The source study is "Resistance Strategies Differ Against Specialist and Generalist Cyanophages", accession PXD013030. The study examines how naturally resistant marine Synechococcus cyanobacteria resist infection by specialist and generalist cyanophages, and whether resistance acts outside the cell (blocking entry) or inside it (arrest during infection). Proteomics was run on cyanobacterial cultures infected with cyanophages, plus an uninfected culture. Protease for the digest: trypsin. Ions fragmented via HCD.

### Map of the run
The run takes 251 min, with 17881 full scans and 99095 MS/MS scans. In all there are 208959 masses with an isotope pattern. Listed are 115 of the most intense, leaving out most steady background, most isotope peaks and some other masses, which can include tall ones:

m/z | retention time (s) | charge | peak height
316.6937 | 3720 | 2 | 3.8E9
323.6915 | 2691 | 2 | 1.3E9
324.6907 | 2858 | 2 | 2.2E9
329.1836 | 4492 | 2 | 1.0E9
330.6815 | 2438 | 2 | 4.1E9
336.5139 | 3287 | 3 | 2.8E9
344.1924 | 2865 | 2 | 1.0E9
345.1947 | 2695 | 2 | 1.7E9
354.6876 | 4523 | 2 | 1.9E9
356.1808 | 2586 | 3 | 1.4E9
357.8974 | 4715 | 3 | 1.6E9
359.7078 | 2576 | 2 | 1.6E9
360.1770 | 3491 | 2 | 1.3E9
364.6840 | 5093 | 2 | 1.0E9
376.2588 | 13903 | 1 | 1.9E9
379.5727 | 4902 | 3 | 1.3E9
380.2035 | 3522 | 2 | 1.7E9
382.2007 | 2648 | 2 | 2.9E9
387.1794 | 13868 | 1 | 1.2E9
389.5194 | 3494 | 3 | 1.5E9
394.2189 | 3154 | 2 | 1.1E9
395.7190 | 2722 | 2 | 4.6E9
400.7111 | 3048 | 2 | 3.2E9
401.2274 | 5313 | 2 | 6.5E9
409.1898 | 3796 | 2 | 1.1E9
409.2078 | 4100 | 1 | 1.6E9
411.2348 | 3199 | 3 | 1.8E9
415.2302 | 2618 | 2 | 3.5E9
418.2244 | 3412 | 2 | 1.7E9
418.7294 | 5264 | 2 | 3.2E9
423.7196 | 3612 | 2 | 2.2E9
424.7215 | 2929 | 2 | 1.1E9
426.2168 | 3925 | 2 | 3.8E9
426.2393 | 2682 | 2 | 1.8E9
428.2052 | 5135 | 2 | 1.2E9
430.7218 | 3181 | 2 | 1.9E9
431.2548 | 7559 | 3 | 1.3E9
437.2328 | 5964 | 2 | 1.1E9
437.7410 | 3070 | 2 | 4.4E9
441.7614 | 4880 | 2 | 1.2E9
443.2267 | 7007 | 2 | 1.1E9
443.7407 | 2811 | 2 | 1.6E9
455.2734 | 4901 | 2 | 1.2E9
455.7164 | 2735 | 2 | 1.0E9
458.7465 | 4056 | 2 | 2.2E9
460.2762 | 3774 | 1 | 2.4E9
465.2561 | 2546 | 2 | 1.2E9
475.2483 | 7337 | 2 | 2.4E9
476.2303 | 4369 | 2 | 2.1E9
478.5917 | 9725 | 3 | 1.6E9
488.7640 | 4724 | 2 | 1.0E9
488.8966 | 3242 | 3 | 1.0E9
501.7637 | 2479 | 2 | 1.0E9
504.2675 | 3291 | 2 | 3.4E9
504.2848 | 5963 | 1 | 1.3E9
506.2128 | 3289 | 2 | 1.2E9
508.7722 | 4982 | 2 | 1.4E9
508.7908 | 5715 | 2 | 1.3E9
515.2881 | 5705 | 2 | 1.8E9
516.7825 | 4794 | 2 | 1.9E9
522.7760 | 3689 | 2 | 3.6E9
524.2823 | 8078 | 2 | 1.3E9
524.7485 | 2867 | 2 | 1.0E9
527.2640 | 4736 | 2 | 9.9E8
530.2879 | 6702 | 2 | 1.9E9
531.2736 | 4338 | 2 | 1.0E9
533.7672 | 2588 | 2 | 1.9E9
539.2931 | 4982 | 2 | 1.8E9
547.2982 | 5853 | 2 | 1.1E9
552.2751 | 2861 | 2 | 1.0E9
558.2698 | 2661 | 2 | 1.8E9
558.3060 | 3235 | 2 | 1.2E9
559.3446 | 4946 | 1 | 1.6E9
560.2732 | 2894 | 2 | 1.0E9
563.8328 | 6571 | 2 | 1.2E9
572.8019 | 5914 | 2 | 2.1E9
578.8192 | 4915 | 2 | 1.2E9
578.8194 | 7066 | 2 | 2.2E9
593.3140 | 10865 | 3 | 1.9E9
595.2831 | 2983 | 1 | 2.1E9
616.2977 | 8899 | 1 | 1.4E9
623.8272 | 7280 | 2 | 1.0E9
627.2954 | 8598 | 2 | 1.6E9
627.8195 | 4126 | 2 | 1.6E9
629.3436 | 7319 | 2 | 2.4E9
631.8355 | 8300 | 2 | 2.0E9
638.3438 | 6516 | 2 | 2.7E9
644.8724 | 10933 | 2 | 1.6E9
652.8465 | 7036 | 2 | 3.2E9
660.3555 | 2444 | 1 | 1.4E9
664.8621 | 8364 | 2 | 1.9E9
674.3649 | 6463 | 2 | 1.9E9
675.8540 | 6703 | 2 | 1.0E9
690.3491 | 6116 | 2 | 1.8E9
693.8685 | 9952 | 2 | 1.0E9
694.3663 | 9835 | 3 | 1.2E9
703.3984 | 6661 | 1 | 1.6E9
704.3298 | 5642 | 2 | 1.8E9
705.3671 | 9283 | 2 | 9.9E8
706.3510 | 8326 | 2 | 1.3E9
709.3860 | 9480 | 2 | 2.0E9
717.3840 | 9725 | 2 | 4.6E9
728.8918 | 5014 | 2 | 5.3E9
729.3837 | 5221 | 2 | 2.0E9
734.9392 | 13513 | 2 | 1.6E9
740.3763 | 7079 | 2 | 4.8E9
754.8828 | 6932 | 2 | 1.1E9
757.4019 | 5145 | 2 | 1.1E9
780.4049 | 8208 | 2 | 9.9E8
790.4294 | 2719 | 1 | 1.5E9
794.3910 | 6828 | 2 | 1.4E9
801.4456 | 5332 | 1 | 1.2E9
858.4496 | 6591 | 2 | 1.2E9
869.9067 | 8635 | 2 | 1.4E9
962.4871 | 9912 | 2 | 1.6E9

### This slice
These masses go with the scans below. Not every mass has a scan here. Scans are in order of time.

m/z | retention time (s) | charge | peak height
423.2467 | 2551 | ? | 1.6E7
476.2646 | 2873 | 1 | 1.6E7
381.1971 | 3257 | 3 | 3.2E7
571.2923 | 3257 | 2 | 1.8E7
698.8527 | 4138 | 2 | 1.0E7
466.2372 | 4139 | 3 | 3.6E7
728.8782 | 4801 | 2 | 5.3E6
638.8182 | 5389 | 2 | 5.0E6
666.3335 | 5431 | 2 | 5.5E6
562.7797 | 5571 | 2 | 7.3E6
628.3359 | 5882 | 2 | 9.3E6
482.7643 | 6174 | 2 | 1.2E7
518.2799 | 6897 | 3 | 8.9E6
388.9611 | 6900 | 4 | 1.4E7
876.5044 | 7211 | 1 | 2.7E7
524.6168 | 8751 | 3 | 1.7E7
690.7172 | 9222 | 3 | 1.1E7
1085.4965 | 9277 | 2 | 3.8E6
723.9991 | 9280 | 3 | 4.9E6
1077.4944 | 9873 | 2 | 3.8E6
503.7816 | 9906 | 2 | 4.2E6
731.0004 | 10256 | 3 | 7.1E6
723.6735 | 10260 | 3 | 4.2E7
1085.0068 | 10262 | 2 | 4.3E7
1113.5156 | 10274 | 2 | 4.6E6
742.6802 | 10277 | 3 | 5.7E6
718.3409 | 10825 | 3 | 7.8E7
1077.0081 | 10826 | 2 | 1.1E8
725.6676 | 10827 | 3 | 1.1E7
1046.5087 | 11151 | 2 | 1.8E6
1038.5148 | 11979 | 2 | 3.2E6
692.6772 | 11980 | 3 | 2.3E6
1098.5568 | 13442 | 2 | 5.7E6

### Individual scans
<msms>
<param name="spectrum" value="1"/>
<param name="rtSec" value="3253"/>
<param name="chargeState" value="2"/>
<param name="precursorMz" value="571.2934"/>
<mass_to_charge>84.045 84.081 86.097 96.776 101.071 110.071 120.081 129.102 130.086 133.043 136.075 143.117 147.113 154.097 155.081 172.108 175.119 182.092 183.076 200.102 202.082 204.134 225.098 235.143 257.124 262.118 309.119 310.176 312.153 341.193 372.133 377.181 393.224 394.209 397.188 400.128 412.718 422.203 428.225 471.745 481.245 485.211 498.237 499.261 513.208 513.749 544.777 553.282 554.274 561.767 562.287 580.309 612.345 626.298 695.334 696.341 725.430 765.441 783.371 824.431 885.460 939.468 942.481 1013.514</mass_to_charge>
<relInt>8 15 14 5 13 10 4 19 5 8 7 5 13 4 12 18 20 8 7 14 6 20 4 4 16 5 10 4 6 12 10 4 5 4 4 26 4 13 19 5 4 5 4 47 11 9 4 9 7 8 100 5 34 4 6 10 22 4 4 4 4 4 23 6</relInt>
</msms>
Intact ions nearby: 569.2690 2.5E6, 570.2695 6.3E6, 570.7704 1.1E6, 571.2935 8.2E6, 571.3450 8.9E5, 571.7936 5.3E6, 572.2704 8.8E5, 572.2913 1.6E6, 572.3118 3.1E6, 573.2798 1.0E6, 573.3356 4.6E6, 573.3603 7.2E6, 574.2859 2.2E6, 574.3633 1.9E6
Fragment assignments: 562.29: p-H2O^2, 499.26: y5, 612.35: y6, 400.13: b4-NH3, 942.48: y9, 725.43: y7, 204.13: y2, 129.10: y1-H2O, 428.23: y4, 172.11: a2, 257.12: b3, 84.08: immonium K-NH3, 200.10: b2, 86.10: immonium L/I, 101.07: a1, 147.11: y1, 341.19: y3, 513.21: b5-NH3, 110.07: immonium H, 133.04: immonium C(cam), 182.09: b2-H2O, 84.05: immonium Q-NH3, 183.08: b2-NH3, 1013.51: y10, 471.75: y9^2, 130.09: y1-NH3, 498.24: b10^2, 626.30: b6-NH3, 885.46: y8, 225.10: internal-SH
ID: QAGC(+57.02)LIASHGK
Chance of being right: 0.99
Could also be: n/a

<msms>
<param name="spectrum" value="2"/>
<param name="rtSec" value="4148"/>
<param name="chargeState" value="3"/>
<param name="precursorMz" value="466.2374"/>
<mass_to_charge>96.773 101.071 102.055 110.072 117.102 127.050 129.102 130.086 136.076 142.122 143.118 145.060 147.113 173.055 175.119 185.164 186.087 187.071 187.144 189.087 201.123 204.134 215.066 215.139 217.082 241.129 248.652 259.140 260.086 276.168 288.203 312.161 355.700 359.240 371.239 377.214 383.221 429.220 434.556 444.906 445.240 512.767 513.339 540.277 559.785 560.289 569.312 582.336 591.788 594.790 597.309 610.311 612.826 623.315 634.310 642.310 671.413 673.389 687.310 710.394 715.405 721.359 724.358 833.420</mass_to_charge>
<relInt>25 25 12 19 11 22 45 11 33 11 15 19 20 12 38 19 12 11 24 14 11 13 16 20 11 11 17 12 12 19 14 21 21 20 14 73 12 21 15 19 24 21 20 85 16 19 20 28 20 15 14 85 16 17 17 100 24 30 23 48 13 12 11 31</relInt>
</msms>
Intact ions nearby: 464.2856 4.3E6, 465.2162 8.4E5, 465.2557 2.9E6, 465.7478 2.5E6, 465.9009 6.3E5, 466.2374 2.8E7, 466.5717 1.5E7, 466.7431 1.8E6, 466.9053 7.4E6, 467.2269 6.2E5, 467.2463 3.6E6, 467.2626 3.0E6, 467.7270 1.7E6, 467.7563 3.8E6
Fragment assignments: 175.12: y1, 512.77: y9^2, 569.31: y10^2, 359.24: y3, 110.07: immonium H, 145.06: a2, 248.65: y4^2, 612.83: y11^2, 288.20: y2, 260.09: b3, 173.06: b2, 102.06: immonium E
ID: DGSLGRDEAHALR
Chance of being right: 0.85
Could also be: n/a

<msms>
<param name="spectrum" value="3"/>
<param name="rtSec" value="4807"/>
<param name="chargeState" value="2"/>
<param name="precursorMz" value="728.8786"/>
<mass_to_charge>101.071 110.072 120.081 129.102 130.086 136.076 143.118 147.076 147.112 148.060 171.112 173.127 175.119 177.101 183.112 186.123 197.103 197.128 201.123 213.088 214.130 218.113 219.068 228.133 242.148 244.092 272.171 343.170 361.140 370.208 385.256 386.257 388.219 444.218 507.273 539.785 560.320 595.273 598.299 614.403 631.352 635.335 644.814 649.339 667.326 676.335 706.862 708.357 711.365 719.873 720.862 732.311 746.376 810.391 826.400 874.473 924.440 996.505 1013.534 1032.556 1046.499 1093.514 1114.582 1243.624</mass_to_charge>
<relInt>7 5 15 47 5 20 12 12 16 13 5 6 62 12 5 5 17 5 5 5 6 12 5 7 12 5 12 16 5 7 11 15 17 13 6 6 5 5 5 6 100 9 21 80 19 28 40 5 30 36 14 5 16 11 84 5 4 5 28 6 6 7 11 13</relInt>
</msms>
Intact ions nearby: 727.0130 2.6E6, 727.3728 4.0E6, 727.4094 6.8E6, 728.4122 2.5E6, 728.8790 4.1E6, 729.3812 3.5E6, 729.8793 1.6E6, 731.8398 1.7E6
Fragment assignments: 631.35: y6, 826.40: b8, 175.12: y1, 719.87: p-H2O^2, 711.37: b7, 1013.53: y10, 197.10: b2-NH3, 343.17: b3, 746.38: y7, 444.22: b4, 1243.62: y12, 143.12: internal-AV-CO, 242.15: internal-LQ, 1114.58: y11, 101.07: immonium Q, 370.21: internal-GLQA, 507.27: y10^2, 214.13: b2, 996.51: b10, 171.11: internal-AV, 595.27: b6-NH3, 598.30: b12^2
ID: GRETPAVDGLQASR
Chance of being right: 0.99
Could also be: n/a

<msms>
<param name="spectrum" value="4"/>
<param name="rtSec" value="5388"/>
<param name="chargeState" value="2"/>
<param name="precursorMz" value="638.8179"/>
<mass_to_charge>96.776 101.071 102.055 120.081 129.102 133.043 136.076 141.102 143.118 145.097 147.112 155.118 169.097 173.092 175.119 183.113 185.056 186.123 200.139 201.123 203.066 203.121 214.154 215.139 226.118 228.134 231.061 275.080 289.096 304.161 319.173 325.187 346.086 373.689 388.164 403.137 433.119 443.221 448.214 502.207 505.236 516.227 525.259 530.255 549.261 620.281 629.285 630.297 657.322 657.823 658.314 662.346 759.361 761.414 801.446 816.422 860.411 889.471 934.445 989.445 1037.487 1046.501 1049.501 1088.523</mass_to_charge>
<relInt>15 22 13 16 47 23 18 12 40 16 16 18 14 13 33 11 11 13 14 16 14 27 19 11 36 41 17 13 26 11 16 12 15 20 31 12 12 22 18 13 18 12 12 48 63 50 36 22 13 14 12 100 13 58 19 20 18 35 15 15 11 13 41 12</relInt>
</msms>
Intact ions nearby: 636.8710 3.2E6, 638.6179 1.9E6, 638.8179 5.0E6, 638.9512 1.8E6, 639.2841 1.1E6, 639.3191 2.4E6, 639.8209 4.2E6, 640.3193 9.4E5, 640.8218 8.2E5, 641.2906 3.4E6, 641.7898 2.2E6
Fragment assignments: 662.35: y6, 549.26: y5, 761.41: y7, 228.13: b2, 1049.50: y9, 889.47: y8, 175.12: y1, 388.16: b3, 133.04: immonium C(cam), 101.07: immonium Q, 448.21: y4, 319.17: y3, 200.14: a2, 102.06: immonium E, 502.21: internal-NC(+57.02)QV, 516.23: b4, 403.14: internal-NC(+57.02)Q, 525.26: y9^2
ID: INC(+57.02)QVITESGR
Chance of being right: 0.99
Could also be: n/a

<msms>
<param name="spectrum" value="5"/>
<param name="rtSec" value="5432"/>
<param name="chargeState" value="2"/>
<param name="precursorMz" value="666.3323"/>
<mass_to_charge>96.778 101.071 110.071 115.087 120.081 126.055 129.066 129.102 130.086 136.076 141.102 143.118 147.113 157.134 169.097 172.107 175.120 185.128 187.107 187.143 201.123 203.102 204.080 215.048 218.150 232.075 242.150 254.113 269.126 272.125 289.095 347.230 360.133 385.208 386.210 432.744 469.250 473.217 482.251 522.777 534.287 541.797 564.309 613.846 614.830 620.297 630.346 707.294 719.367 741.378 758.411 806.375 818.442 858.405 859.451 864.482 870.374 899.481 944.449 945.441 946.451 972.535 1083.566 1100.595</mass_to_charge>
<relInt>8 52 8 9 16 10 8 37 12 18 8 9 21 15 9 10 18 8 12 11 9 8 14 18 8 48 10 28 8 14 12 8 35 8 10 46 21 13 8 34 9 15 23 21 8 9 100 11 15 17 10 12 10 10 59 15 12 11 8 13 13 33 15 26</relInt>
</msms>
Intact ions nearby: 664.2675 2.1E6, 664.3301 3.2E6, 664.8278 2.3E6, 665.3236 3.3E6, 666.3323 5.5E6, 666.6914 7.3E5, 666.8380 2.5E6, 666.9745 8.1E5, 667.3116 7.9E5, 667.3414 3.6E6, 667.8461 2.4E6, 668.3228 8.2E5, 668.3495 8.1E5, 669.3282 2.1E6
Fragment assignments: 630.35: y6, 859.45: y8, 101.07: immonium Q, 232.08: b2, 129.10: y1-H2O, 360.13: b3, 972.54: y9, 1100.60: y10, 147.11: y1, 741.38: y7-NH3, 541.80: y10-H2O^2, 1083.57: y10-NH3, 204.08: a2, 473.22: b4, 130.09: y1-NH3, 347.23: y3
ID: AC(+57.02)QLTQPGESLK
Chance of being right: 0.99
Could also be: n/a

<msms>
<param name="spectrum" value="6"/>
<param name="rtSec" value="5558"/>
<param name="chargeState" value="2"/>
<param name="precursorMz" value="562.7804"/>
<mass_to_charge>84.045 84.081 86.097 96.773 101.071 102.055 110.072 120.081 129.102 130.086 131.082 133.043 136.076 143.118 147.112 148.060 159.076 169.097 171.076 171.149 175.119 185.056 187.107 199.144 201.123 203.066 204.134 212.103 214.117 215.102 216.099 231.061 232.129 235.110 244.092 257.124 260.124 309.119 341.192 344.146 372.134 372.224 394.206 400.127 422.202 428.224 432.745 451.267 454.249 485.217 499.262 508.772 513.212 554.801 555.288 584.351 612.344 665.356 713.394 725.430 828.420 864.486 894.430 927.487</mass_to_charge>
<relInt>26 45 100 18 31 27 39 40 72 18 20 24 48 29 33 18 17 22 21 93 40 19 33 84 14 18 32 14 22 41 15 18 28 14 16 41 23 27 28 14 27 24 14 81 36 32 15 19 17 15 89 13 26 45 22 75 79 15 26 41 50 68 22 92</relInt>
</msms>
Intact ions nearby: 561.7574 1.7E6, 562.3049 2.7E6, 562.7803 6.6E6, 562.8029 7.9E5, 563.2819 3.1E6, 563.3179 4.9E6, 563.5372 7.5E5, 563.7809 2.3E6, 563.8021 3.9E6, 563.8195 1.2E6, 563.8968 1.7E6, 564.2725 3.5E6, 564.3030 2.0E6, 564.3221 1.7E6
Against scan 1, the neutral mass is about 17.03 Da lighter. The peaks in common include that scan's y1, y2, y3, y4, y5, y6 and y7.
Fragment assignments: 86.10: immonium L/I, 499.26: y5, 400.13: b4, 612.34: y6, 129.10: y1-H2O, 84.08: immonium K-NH3, 725.43: y7, 110.07: immonium H, 187.11: y2-NH3, 147.11: y1, 428.22: y4, 204.13: y2, 101.07: immonium Q, 341.19: y3, 372.13: a4, 513.21: b5, 84.05: a1, 133.04: immonium C(cam), 130.09: y1-NH3, 485.22: a5, 212.10: a3
ID: (-17.03)-QAGC(+57.02)LIASHGK
Chance of being right: 0.99
Could also be: n/a
Another precursor seems to contribute: VVVDEPAAVAR/2 at m/z 563.32, with 175.12: y1, 199.14: b2, 584.35: y6, 713.39: y7, 828.42: y8, 927.49: y9

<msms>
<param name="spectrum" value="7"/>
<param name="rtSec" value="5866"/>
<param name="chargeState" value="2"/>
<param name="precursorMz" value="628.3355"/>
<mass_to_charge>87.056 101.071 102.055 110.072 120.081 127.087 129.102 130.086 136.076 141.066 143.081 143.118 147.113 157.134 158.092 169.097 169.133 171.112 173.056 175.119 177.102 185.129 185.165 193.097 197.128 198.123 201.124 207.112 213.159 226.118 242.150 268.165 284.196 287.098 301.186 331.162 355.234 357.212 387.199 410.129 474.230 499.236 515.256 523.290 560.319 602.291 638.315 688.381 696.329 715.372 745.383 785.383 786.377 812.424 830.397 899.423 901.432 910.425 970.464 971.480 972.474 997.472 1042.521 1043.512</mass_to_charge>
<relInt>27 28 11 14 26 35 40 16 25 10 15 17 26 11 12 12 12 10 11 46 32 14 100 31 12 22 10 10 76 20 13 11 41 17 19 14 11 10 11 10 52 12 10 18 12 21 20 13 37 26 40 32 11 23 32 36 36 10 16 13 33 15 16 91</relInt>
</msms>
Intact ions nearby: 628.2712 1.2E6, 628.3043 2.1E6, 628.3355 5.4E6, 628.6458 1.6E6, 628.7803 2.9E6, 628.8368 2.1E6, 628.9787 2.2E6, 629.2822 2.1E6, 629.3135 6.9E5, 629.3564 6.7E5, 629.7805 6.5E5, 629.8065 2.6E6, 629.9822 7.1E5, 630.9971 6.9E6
Fragment assignments: 185.17: a2, 1043.51: y10, 213.16: b2, 474.23: y4, 175.12: y1, 284.20: b3, 901.43: y8, 972.47: y9, 830.40: y7, 101.07: immonium Q, 715.37: y6, 602.29: y5, 523.29: b6-H2O, 242.15: internal-VAA, 158.09: y1-NH3, 355.23: b4
ID: IVAAADLQPSDR
Chance of being right: 0.99
Could also be: n/a

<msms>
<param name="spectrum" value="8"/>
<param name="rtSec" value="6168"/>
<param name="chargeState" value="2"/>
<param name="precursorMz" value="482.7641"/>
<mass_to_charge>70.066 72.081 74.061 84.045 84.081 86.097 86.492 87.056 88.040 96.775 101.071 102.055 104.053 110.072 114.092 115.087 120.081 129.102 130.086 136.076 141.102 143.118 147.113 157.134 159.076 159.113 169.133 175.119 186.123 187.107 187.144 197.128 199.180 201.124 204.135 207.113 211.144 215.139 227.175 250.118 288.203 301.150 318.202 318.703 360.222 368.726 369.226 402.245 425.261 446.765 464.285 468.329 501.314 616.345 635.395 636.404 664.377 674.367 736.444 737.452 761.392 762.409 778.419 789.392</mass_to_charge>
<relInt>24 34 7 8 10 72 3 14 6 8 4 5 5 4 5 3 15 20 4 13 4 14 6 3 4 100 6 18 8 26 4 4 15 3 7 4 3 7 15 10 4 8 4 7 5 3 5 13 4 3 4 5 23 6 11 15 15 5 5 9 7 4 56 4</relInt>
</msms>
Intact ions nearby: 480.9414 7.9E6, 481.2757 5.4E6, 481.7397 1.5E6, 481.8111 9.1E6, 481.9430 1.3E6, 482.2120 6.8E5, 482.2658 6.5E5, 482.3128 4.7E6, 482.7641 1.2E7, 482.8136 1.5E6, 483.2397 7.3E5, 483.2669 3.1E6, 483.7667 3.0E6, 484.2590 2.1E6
Fragment assignments: 159.11: a2, 86.10: immonium L/I, 778.42: y6, 72.08: immonium V, 187.11: b2, 501.31: y4, 175.12: y1, 664.38: y5, 87.06: immonium N, 136.08: immonium Y, 402.25: y3, 301.15: b3, 761.39: y6-NH3, 288.20: y2
ID: SVNYVNLR
Chance of being right: 0.99
Could also be: n/a

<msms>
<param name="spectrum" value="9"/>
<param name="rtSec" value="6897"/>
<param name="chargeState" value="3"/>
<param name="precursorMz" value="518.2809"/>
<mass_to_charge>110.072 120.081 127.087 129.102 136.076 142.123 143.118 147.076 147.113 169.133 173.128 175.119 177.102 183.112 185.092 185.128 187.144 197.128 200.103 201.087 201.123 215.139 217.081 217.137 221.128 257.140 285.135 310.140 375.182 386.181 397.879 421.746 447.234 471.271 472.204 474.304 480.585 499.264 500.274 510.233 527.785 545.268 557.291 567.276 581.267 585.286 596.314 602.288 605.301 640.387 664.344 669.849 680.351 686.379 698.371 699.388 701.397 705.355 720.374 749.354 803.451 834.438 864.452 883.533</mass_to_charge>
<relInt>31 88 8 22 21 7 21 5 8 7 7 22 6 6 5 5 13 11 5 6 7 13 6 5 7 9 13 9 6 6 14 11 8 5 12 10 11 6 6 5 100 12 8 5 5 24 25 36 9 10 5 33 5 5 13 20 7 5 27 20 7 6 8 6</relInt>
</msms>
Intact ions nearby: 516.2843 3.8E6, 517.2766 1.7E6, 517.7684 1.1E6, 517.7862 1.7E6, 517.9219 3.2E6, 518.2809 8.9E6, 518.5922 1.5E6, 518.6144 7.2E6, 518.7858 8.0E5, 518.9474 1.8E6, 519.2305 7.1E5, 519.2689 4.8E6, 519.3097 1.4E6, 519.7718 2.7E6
Fragment assignments: 527.79: y9^2, 120.08: immonium F, 669.85: y11^2, 110.07: immonium H, 720.37: y12^2, 596.31: b5, 175.12: y1, 397.88: y10^3, 187.14: a2, 285.14: internal-FH, 215.14: b2, 480.59: y12^3, 421.75: y7^2, 197.13: b2-H2O, 474.30: y4, 257.14: internal-FH-CO, 201.12: internal-LS, 173.13: internal-LS-CO, 183.11: internal-LS-H2O, 386.18: internal-TFH, 499.26: b4, 471.27: a4, 581.27: internal-PDRPD, 686.38: y6
ID: ITFHPDRPDVLSR
Chance of being right: 0.99
Could also be: n/a

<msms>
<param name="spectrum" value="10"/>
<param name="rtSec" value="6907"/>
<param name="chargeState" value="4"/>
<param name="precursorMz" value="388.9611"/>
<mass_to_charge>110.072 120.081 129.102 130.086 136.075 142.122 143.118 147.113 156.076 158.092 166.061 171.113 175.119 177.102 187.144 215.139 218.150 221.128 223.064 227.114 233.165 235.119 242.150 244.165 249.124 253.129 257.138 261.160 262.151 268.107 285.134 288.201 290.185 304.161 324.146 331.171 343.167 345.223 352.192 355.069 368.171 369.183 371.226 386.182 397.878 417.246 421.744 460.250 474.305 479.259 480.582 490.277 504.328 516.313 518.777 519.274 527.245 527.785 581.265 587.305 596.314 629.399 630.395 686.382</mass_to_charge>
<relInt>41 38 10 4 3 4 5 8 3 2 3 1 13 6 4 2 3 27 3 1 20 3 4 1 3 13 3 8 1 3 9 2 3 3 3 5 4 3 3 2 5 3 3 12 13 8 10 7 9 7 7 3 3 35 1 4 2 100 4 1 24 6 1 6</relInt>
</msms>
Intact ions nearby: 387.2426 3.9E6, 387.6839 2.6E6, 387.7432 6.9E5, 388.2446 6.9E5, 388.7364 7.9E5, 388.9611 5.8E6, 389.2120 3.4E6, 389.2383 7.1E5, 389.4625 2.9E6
Same neutral mass as scan 9, at another charge and at about the same time. Recurring here: that scan's b5, y1, y4, y6, y7^2, y9^2, y10^3 and y12^3.
Fragment assignments: 527.79: y9^2, 110.07: immonium H, 120.08: immonium F, 221.13: internal-TF-CO, 596.31: b5, 397.88: y10^3, 175.12: y1, 386.18: internal-TFH, 421.74: y7^2, 474.31: y4, 285.13: internal-FH, 480.58: y12^3, 479.26: y8^2, 686.38: y6, 368.17: internal-TFH-H2O, 581.27: internal-PDRPD, 519.27: y9-NH3^2, 187.14: a2, 235.12: internal-HP, 352.19: y9^3, 257.14: internal-FH-CO, 249.12: internal-TF, 158.09: y1-NH3, 215.14: b2, 262.15: y2, 518.78: y9-H2O^2, 587.31: y10-H2O^2
ID: ITFHPDRPDVLSR
Chance of being right: 0.99
Could also be: n/a

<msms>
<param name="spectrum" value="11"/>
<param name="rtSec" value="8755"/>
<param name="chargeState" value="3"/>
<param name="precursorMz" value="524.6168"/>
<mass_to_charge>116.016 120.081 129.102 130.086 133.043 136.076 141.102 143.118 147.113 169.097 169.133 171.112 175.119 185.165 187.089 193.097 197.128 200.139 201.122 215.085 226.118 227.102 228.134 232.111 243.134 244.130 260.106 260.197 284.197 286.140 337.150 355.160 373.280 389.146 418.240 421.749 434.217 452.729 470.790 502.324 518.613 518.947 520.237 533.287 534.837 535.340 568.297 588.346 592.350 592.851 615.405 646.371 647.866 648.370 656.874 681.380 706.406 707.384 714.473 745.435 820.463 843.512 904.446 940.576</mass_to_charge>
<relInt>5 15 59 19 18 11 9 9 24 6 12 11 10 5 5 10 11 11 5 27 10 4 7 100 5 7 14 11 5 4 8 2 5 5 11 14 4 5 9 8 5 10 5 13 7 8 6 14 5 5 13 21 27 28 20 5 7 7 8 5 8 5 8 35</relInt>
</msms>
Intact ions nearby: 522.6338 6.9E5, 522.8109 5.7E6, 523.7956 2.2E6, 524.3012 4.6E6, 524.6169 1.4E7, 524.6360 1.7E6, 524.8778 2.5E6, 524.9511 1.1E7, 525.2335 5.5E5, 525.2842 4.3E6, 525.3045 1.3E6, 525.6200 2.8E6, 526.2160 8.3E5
Fragment assignments: 232.11: a2, 129.10: y1-H2O, 940.58: y8, 648.37: y11-H2O^2 M+1, 647.87: y11-H2O^2, 147.11: y1, 656.87: y11^2, 130.09: y1-NH3, 133.04: a1, 260.11: b2, 615.41: y5, 260.20: y2, 518.95: p-NH3^3, 470.79: y8^2, 535.34: y9^2 M+1, 502.32: y4, 714.47: y6, 706.41: y12^2, 244.13: internal-DK, 534.84: y9^2, 568.30: internal-PEVLE, 243.13: internal-LE, 592.85: y10^2 M+1, 518.61: p-H2O^3, 373.28: y3, 592.35: y10^2, 843.51: y7, 681.38: internal-PEVLEI, 389.15: b3, 227.10: internal-PE
ID: C(+57.02)VEDKPEVLEIIK
Chance of being right: 0.99
Could also be: n/a

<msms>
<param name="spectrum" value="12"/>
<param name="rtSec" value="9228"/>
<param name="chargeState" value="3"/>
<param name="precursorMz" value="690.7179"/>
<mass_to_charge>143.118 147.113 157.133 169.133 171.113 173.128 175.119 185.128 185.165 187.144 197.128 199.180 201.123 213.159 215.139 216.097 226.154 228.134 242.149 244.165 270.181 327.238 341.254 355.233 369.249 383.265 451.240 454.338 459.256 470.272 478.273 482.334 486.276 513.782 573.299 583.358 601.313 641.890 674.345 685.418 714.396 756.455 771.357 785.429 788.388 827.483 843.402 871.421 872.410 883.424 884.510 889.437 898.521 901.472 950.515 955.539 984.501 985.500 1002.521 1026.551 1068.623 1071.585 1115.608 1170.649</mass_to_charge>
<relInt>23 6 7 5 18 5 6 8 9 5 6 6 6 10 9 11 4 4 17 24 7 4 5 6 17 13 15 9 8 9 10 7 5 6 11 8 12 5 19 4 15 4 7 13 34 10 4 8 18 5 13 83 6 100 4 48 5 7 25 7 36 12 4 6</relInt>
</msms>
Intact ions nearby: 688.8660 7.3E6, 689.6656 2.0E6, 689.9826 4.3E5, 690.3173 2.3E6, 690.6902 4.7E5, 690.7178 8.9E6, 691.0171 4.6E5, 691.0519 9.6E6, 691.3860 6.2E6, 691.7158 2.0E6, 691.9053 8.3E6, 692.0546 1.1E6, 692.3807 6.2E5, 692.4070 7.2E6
Fragment assignments: 889.44: y8, 955.54: b11, 1068.62: b12, 788.39: y7, 1002.52: y9, 244.17: y2, 143.12: a2, 674.35: y6, 872.41: y8-NH3, 171.11: b2, 242.15: b3, 884.51: b10, 216.10: internal-TN, 573.30: y5, 478.27: b11^2, 827.48: b9, 215.14: internal-IT, 871.42: y8-H2O, 185.13: internal-AI, 459.26: y4, 157.13: internal-AI-CO, 985.50: y9-NH3, 771.36: y7-NH3, 355.23: b4, 197.13: internal-IT-H2O, 147.11: y1, 486.28: b5, 187.14: internal-IT-CO, 984.50: y9-H2O, 226.15: y2-H2O, 950.52: y19^2, 327.24: a4, 1115.61: y10
ID: AVAIMKAAAGALITNTNSQPK
Chance of being right: 0.99
Could also be: n/a

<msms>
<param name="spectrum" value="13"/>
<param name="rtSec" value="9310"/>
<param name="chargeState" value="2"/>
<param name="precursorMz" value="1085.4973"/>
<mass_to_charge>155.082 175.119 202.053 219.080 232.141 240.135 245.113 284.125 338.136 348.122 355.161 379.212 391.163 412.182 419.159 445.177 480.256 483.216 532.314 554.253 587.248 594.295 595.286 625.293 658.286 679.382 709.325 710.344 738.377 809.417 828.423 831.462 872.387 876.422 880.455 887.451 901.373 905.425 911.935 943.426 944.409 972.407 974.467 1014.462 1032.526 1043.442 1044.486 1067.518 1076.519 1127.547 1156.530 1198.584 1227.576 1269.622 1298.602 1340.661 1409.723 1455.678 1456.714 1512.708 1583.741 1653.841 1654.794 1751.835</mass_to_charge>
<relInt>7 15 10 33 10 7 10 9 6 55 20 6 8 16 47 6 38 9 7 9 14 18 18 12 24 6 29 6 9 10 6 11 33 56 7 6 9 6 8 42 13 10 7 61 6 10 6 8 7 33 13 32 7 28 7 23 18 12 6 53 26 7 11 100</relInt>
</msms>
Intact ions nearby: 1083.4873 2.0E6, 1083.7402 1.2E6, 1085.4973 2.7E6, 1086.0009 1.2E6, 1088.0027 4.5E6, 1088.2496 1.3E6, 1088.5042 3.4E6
Fragment assignments: 1751.84: y18, 1014.46: y9, 876.42: y18^2, 348.12: b3, 1512.71: y15, 419.16: b4, 943.43: y8, 480.26: y4, 872.39: y7, 219.08: b2, 1127.55: y10, 1198.58: y11, 709.33: y6, 1269.62: y12, 1583.74: y16, 658.29: b7, 1340.66: y13, 355.16: b4-CH4SO, 595.29: y5, 412.18: internal-PAAGD, 175.12: y1, 587.25: b6, 944.41: a11, 1156.53: b13, 1455.68: y14, 1654.79: y17, 972.41: b11, 1043.44: b12, 232.14: y2, 284.13: b3-CH4SO, 483.22: internal-PAAGDA, 901.37: b10, 911.94: y19^2, 391.16: a4, 1298.60: b15, 1227.58: b14, 155.08: b2-CH4SO, 240.14: internal-APA, 379.21: y3, 445.18: internal-M(+15.99)EAP
ID: AM(+15.99)EAPAAGDAAALAAYNN(+0.98)TFGR
Chance of being right: 0.85
Could also be: AM(+15.99)EAPAAGDAAALAAYN(+0.98)NTFGR [0.15]

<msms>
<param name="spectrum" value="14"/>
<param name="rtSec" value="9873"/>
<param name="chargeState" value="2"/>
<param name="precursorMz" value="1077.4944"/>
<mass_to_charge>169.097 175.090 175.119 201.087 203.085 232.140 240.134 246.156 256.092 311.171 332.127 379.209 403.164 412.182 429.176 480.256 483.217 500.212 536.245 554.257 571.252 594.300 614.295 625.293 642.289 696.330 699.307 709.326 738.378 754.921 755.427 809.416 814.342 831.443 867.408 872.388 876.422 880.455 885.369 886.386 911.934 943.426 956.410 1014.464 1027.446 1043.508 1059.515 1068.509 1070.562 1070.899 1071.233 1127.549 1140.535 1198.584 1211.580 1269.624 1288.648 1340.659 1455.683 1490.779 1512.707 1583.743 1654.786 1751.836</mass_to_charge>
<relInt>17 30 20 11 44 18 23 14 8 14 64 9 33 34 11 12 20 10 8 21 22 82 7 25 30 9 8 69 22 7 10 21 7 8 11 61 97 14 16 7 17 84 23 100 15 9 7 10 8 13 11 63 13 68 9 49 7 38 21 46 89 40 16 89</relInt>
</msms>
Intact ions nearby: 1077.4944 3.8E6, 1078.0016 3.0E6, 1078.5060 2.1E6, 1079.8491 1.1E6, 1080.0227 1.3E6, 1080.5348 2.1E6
Compared with scan 13, this peptide measures about 16.01 Da lighter. The peaks in common include that scan's y13, y14, y15, y16, y17, y18, y18^2 and y19^2. Moved by the same mass: scan 13's b4 to 403.16, b6 to 571.25, b7 to 642.29, b10 to 885.37, b11 to 956.41.
Fragment assignments: 1014.46: y9, 876.42: y18^2, 1751.84: y18, 1512.71: y15, 943.43: y8, 594.30: y5, 709.33: y6, 1198.58: y11, 332.13: b3, 1127.55: y10, 872.39: y7, 1269.62: y12, 203.09: b2, 1583.74: y16, 1340.66: y13, 412.18: internal-PAAGD, 403.16: b4, 642.29: b7, 175.09: a2, 240.13: internal-APA, 956.41: b11, 571.25: b6, 1455.68: y14, 175.12: y1, 483.22: internal-PAAGDA, 232.14: y2, 169.10: internal-AP, 911.93: y19^2, 885.37: b10, 1654.79: y17, 1027.45: b12, 311.17: internal-APAA, 1140.54: b13, 480.26: y4, 867.41: y18-H2O^2, 201.09: internal-EA, 500.21: b5, 379.21: y3, 1211.58: b14, 699.31: b8, 814.34: b9, 614.30: a7
ID: AMEAPAAGDAAALAAYN(+0.98)NTFGR
Chance of being right: 0.95
Could also be: AMEAPAAGDAAALAAYNN(+0.98)TFGR [0.05]

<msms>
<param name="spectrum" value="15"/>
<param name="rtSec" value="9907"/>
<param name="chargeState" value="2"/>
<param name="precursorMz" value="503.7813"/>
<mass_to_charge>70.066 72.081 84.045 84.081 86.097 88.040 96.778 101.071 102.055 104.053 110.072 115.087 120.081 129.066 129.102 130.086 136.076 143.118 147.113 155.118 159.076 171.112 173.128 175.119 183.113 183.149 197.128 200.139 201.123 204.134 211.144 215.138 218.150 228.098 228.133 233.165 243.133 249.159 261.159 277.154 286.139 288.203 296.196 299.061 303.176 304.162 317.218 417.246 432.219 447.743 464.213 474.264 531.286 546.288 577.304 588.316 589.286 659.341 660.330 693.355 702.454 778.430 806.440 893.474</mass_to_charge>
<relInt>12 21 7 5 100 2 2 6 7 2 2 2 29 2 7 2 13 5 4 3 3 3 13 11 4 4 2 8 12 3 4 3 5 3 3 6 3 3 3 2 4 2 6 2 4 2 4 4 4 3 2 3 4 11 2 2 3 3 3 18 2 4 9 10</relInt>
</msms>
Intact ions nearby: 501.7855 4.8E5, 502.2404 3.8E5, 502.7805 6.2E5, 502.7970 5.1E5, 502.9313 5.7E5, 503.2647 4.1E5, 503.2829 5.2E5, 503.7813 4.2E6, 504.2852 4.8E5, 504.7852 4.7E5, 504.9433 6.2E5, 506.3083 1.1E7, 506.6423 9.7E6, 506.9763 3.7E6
Fragment assignments: 86.10: immonium L/I, 120.08: immonium F, 693.36: y5, 173.13: a2, 201.12: b2, 175.12: y1, 546.29: y4, 893.47: y7, 806.44: y6, 84.05: immonium E-H2O, 102.06: immonium E, 233.17: internal-LF-CO, 296.20: b3-H2O, 417.25: y3, 183.11: b2-H2O, 215.14: internal-EI-CO, 261.16: internal-LF, 243.13: internal-EI, 304.16: y2
ID: LSLFEIER
Chance of being right: 0.99
Could also be: n/a

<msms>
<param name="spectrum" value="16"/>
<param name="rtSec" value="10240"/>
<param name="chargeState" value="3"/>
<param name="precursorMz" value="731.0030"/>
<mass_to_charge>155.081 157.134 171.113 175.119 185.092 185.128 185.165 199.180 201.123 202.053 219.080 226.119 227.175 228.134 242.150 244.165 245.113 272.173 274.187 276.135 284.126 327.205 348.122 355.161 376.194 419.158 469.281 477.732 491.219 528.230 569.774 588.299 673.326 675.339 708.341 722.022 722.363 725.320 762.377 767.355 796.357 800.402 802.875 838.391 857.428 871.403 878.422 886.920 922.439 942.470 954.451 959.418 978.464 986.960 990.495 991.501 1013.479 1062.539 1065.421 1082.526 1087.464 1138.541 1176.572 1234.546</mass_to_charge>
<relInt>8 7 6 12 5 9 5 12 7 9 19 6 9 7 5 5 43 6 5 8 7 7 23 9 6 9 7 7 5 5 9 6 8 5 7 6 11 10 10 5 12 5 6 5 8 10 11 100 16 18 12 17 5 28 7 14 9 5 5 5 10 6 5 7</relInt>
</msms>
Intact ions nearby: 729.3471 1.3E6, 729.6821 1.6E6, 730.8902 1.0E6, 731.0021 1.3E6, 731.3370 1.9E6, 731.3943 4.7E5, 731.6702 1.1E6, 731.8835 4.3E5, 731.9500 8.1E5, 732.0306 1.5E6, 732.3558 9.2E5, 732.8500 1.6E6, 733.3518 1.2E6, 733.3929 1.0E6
Against scan 13, the neutral mass is about 21.01 Da heavier. Shared peaks include scan 13's b2, b3, b4 and y1. Moved by the same mass, divided by the ion's charge: scan 13's y18^2 to 886.92, y19^2 to 922.44.
Fragment assignments: 886.92: y18^2, 986.96: y20^2, 348.12: b3, 219.08: b2, 922.44: y19^2, 175.12: y1, 725.32: p-NH3^3, 871.40: y7, 185.13: internal-AL, 1013.48: y9, 419.16: b4, 355.16: b4-CH4SO, 155.08: b2-CH4SO, 157.13: internal-AL-CO, 284.13: b3-CH4SO, 327.21: internal-AAAL, 708.34: y6, 802.88: y16^2, 767.36: y15^2, 838.39: y17^2, 1065.42: b12
ID: AM(+15.99)EAPAAGDAAALAAYNNTFGR and a sodium ion in place of a proton (+21.982 Da), position not fixed by the fragments
Chance of being right: 0.90
Could also be: n/a

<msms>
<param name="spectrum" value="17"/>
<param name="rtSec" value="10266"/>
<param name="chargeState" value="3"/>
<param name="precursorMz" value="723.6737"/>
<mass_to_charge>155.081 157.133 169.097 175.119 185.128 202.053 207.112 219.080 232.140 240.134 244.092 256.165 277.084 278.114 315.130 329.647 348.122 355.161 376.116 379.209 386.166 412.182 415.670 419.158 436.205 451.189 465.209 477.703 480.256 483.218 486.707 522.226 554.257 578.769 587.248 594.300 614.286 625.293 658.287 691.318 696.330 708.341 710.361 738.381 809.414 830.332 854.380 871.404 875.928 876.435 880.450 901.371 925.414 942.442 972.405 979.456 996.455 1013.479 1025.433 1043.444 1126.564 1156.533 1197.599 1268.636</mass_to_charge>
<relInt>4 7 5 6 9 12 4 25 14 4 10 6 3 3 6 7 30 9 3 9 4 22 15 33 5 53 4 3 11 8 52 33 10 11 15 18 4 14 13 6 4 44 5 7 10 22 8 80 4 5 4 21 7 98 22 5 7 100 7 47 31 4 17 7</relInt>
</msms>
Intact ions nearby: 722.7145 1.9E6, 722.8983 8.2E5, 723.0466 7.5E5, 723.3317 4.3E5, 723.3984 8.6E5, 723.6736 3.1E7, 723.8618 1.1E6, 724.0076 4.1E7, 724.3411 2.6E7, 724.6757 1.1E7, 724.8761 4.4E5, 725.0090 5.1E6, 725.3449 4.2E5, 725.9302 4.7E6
Compared with scan 13, the neutral mass is about 0.98 Da lighter. Recurring here: that scan's b10, b11, b12, b13, y1, y2, y3 and y4. Shifted by that mass: scan 13's y5 to 594.30, y6 to 708.34, y7 to 871.40, y8 to 942.44, y9 to 1013.48.
Fragment assignments: 1013.48: y9, 942.44: y8, 871.40: y7, 1043.44: b12, 708.34: y6, 419.16: b4, 1126.56: y10, 348.12: b3, 219.08: b2, 830.33: b9, 412.18: internal-PAAGD, 972.41: b11, 901.37: b10, 594.30: y5, 1197.60: y11, 587.25: b6, 232.14: y2, 658.29: b7, 480.26: y4, 244.09: internal-AGD, 379.21: y3, 355.16: b4-CH4SO, 185.13: internal-AL, 483.22: internal-PAAGDA, 854.38: y7-NH3, 996.46: y9-NH3, 925.41: y8-NH3, 1268.64: y12, 157.13: internal-AL-CO, 1025.43: b12-H2O, 691.32: y6-NH3, 256.17: internal-AAL, 315.13: internal-AAGD, 175.12: y1, 876.44: y18^2 M+1, 169.10: internal-AP, 436.21: y7^2, 875.93: y18^2, 240.13: internal-APA, 155.08: b2-CH4SO, 1156.53: b13, 278.11: internal-YN, 277.08: internal-M(+15.99)E
ID: AM(+15.99)EAPAAGDAAALAAYNNTFGR
Chance of being right: 0.99
Could also be: n/a

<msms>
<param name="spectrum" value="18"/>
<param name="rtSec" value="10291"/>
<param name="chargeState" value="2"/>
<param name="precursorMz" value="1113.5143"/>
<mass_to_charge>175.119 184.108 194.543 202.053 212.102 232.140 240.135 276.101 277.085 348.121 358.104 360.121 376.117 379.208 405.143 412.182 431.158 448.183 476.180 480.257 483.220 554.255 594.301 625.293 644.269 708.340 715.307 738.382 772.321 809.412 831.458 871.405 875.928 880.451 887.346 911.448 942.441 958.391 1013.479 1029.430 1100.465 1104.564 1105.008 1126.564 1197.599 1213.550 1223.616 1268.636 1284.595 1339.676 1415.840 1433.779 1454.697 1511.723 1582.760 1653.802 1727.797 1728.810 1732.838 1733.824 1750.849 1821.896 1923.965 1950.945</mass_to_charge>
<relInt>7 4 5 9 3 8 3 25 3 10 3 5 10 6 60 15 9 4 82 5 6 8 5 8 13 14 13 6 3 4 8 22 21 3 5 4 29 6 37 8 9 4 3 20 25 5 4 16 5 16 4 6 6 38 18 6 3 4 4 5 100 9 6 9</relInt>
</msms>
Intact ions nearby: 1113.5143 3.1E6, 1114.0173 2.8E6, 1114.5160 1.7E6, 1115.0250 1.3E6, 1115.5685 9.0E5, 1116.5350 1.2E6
Compared with scan 17, this peptide measures about 57.01 Da heavier. Recurring here: scan 17's y6, y7, y8, y9, y10, y11, y12 and y18^2. Shifted by that mass: that scan's b2 to 276.10, b3 to 405.14, b4 to 476.18, b6 to 644.27, b7 to 715.31.
Fragment assignments: 1750.85: y18, 476.18: b4, 405.14: b3, 1511.72: y15, 1013.48: y9, 942.44: y8, 276.10: b2, 1197.60: y11, 871.41: y7, 875.93: y18^2, 1126.56: y10, 1582.76: y16, 1268.64: y12, 1339.68: y13, 412.18: b4-CH4SO, 708.34: y6, 715.31: b7, 644.27: b6, 348.12: internal-M(+15.99)EA, 1100.47: b12, 1821.90: y19, 1029.43: b11, 232.14: y2, 175.12: y1, 1454.70: y14, 958.39: b10, 379.21: y3, 1653.80: y17, 483.22: internal-PAAGDA, 1733.82: y18-NH3, 594.30: y5, 480.26: y4, 1213.55: b13, 1284.60: b14, 911.45: y19^2, 448.18: a4, 1732.84: y18-H2O, 212.10: b2-CH4SO, 772.32: b8, 1105.01: p-NH3^2, 240.14: internal-APA, 277.09: internal-M(+15.99)E
ID: (+57.02)-AM(+15.99)EAPAAGDAAALAAYNNTFGR
Chance of being right: 0.90
Could also be: n/a

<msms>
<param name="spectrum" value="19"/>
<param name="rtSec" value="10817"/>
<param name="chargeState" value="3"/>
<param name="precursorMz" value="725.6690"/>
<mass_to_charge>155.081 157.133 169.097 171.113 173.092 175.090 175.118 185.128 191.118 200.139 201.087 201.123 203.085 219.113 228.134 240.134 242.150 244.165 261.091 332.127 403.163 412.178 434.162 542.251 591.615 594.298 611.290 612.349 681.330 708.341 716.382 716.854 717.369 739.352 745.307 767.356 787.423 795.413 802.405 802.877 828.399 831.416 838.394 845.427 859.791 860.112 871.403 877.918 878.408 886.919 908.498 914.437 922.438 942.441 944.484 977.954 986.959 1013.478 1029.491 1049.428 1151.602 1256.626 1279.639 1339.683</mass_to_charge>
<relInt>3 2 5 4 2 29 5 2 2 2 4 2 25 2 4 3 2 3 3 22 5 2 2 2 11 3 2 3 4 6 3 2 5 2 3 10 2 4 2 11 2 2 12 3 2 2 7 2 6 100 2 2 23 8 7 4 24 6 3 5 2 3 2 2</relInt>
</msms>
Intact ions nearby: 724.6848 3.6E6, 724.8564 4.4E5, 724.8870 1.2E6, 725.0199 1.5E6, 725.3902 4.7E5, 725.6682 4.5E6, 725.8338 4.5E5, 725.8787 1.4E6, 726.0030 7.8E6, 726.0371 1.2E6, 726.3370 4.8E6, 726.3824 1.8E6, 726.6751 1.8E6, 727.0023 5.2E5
Compared with scan 16, this peptide measures about 16.00 Da lighter. The peaks in common include that scan's y7, y9, y15^2, y16^2, y17^2, y18^2, y19^2 and y20^2. Shifted by that mass: scan 16's b2 to 203.09, b3 to 332.13, b4 to 403.16, b12 to 1049.43.
Fragment assignments: 886.92: y18^2, 175.09: a2, 203.09: b2, 986.96: y20^2, 922.44: y19^2, 332.13: b3, 838.39: y17^2, 802.88: y16^2, 767.36: y15^2, 942.44: y8, 871.40: y7, 708.34: y6, 1013.48: y9, 878.41: y18-NH3^2, 403.16: b4, 175.12: y1, 1049.43: b12, 169.10: internal-AP, 201.09: internal-EA, 977.95: y20-H2O^2, 594.30: y5, 261.09: internal-ME, 240.13: internal-APA, 185.13: internal-AL, 877.92: y18-H2O^2, 157.13: internal-AL-CO, 173.09: internal-EA-CO, 434.16: internal-PAAGD(+21.98), 1339.68: y13
ID: AMEAPAAGDAAALAAYNNTFGR, carrying a sodium ion in place of a proton (+21.982 Da) at an undetermined site
Chance of being right: 0.90
Could also be: n/a

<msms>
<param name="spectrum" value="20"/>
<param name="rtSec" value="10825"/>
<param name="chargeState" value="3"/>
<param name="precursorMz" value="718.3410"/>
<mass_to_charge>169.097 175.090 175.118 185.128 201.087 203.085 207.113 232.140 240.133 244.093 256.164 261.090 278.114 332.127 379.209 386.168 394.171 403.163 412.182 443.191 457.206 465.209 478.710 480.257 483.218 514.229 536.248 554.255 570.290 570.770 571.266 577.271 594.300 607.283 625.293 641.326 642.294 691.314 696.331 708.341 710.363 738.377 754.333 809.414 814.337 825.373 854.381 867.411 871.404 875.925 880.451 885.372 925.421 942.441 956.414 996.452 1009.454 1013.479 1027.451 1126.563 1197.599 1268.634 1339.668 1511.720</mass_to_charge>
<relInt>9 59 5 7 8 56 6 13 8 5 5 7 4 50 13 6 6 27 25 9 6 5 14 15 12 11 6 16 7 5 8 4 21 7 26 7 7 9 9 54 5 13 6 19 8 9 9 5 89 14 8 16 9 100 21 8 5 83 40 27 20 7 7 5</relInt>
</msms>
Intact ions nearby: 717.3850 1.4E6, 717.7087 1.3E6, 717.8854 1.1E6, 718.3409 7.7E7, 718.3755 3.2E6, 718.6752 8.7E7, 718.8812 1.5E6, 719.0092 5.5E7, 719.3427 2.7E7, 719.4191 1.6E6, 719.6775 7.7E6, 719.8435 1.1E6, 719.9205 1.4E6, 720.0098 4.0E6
Compared with scan 14, this peptide measures about 0.97 Da lighter. Shared peaks include that scan's b10, b11, b12, y1, y2, y3, y4 and y5. Moved by the same mass: that scan's y6 to 708.34, y7 to 871.40, y8 to 942.44, y9 to 1013.48, y10 to 1126.56.
Fragment assignments: 942.44: y8, 871.40: y7, 1013.48: y9, 175.09: a2, 203.09: b2, 708.34: y6, 332.13: b3, 1027.45: b12, 1126.56: y10, 403.16: b4, 412.18: internal-PAAGD, 956.41: b11, 594.30: y5, 1197.60: y11, 885.37: b10, 480.26: y4, 875.93: y18^2, 232.14: y2, 379.21: y3, 483.22: internal-PAAGDA, 854.38: y7-NH3, 691.31: y6-NH3, 925.42: y8-NH3, 169.10: internal-AP, 240.13: internal-APA, 996.45: y9-NH3, 201.09: internal-EA, 814.34: b9, 261.09: internal-ME, 1268.63: y12, 642.29: b7, 185.13: internal-AL, 1339.67: y13, 867.41: y18-NH3^2, 175.12: y1, 244.09: internal-AGD, 256.16: internal-AAL, 1511.72: y15, 577.27: y5-NH3, 278.11: internal-YN
ID: AMEAPAAGDAAALAAYNNTFGR
Chance of being right: 0.99
Could also be: n/a

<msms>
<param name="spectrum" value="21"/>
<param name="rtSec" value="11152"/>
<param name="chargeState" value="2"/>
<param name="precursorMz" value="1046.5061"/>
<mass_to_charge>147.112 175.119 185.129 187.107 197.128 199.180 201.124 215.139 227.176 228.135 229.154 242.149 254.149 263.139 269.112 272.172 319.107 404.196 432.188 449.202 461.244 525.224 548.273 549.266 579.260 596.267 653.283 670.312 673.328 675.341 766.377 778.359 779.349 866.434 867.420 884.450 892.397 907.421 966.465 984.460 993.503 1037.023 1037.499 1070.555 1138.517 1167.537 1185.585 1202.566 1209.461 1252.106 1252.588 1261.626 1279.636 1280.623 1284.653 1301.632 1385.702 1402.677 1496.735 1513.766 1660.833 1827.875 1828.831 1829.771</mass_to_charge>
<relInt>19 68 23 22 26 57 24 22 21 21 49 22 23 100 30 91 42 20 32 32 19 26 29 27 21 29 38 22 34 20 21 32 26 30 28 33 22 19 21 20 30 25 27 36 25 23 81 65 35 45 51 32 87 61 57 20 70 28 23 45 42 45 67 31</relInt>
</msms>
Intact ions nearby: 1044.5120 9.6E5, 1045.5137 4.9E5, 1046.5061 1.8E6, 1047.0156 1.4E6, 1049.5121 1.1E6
Fragment assignments: 272.17: y2, 1185.59: y11, 1385.70: y13, 175.12: y1, 1284.65: y12, 1513.77: y14, 319.11: b3, 1660.83: y15, 1070.56: y10, 432.19: b4, 1037.50: p-H2O^2, 1496.74: y14-NH3, 579.26: b5, 404.20: a4
ID: GM(+15.99)NLFQTVDSDALNQAVPR
Chance of being right: 0.99
Could also be: n/a

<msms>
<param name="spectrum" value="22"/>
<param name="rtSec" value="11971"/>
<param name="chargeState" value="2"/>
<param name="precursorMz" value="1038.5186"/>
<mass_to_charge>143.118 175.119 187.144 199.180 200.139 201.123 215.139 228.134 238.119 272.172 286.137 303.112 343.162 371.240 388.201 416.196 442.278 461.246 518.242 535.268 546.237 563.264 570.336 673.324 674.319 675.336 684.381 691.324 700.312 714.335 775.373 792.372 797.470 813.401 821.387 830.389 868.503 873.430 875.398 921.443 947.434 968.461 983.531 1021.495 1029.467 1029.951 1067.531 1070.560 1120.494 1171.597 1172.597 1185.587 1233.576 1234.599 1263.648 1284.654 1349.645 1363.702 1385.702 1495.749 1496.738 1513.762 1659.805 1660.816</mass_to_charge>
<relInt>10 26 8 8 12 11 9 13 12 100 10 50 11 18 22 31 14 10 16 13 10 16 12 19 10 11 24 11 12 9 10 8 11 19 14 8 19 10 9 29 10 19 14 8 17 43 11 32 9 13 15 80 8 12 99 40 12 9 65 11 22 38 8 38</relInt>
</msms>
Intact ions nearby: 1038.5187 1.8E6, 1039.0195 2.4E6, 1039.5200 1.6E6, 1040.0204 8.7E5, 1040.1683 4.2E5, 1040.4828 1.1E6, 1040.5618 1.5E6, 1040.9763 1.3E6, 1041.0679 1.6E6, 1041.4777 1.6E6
Relative to scan 21, this peptide measures about 15.97 Da lighter. Recurring here: scan 21's y1, y2, y10, y11, y12, y13, y14 and y15.
Fragment assignments: 272.17: y2, 1185.59: y11, 1385.70: y13, 303.11: b3, 1284.65: y12, 1660.82: y15, 1513.76: y14, 1070.56: y10, 416.20: b4, 175.12: y1, 684.38: y6, 388.20: a4, 1496.74: y14-NH3, 868.50: y8, 371.24: y3, 563.26: b5, 442.28: y4, 983.53: y9, 535.27: a5, 228.13: internal-NL, 200.14: internal-NL-CO, 570.34: y5, 1495.75: y14-H2O, 691.32: b6, 201.12: internal-TV, 797.47: y7, 546.24: b5-NH3, 873.43: b8-H2O, 792.37: b7
ID: GMNLFQTVDSDALNQAVPR
Chance of being right: 0.90
Could also be: n/a

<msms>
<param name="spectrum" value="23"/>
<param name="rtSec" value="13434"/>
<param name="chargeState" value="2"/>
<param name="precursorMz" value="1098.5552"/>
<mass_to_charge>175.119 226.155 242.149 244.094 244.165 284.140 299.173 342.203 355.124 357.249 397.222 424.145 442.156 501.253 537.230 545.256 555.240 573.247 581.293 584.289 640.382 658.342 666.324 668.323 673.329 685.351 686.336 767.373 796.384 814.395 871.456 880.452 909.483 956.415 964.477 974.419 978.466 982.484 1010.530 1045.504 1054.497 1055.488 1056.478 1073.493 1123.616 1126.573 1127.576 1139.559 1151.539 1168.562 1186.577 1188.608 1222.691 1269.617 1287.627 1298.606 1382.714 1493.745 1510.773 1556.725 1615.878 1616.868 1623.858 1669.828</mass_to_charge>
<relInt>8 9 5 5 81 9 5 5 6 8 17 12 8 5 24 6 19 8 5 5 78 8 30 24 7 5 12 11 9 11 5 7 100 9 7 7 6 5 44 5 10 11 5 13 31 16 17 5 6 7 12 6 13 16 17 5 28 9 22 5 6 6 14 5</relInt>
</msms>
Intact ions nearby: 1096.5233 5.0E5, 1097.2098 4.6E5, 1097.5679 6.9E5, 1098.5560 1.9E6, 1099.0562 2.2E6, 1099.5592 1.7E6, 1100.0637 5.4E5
Fragment assignments: 909.48: y8, 244.17: y2, 640.38: y5, 1010.53: y9, 1123.62: y10, 666.32: internal-PGDPWI, 1382.71: y12, 668.32: b7-H2O, 1510.77: y13, 555.24: b6-H2O, 1287.63: b12, 397.22: internal-PWI, 1269.62: b12-H2O, 1623.86: y14, 1222.69: y11, 1073.49: b10, 686.34: b7, 1186.58: b11, 814.40: b8, 1055.49: b10-H2O, 1493.75: y13-NH3, 226.16: y2-H2O, 956.42: b9-H2O, 796.38: b8-H2O, 284.14: internal-PW, 573.25: b6, 357.25: y3, 442.16: b5-H2O, 658.34: a7, 974.42: b9, 1168.56: b11-H2O, 545.26: a6, 355.12: b4-H2O, 242.15: internal-LQ, 1045.50: a10, 1556.73: b15, 244.09: internal-GEG
ID: EGEGSLLQC(+57.02)VLTPGDPWIPK
Chance of being right: 0.99
Could also be: n/a

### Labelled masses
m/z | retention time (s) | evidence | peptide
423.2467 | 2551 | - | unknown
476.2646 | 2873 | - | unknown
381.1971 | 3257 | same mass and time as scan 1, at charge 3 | QAGC(+57.02)LIASHGK
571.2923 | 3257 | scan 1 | QAGC(+57.02)LIASHGK
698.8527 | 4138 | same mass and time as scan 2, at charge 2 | DGSLGRDEAHALR
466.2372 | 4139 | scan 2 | DGSLGRDEAHALR
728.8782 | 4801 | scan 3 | GRETPAVDGLQASR
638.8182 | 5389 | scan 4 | INC(+57.02)QVITESGR
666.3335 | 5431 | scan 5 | AC(+57.02)QLTQPGESLK
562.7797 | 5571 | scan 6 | (-17.03)-QAGC(+57.02)LIASHGK
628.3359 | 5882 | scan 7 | IVAAADLQPSDR
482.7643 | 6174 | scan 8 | SVNYVNLR
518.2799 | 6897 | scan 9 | ITFHPDRPDVLSR
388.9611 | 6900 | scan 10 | ITFHPDRPDVLSR
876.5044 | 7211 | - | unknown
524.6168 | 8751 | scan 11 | C(+57.02)VEDKPEVLEIIK
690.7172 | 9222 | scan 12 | AVAIMKAAAGALITNTNSQPK
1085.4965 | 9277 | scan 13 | AM(+15.99)EAPAAGDAAALAAYNN(+0.98)TFGR (site uncertain)
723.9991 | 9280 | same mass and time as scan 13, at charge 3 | AM(+15.99)EAPAAGDAAALAAYNN(+0.98)TFGR (site uncertain)
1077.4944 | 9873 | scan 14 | AMEAPAAGDAAALAAYN(+0.98)NTFGR (site uncertain)
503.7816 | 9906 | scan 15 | LSLFEIER
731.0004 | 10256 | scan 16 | AM(+15.99)EAPAAGDAAALAAYNNTFGR, carrying a sodium ion in place of a proton (+21.982 Da) at an undetermined site
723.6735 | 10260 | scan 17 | AM(+15.99)EAPAAGDAAALAAYNNTFGR
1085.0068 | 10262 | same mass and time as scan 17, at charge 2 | AM(+15.99)EAPAAGDAAALAAYNNTFGR
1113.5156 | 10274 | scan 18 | (+57.02)-AM(+15.99)EAPAAGDAAALAAYNNTFGR
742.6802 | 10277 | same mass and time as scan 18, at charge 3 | (+57.02)-AM(+15.99)EAPAAGDAAALAAYNNTFGR
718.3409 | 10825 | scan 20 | AMEAPAAGDAAALAAYNNTFGR
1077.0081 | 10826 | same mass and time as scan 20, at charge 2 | AMEAPAAGDAAALAAYNNTFGR
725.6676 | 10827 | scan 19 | AMEAPAAGDAAALAAYNNTFGR, carrying a sodium ion in place of a proton (+21.982 Da) at an undetermined site
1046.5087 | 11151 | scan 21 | GM(+15.99)NLFQTVDSDALNQAVPR
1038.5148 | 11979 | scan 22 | GMNLFQTVDSDALNQAVPR
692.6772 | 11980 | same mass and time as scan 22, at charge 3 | GMNLFQTVDSDALNQAVPR
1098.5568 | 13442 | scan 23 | EGEGSLLQC(+57.02)VLTPGDPWIPK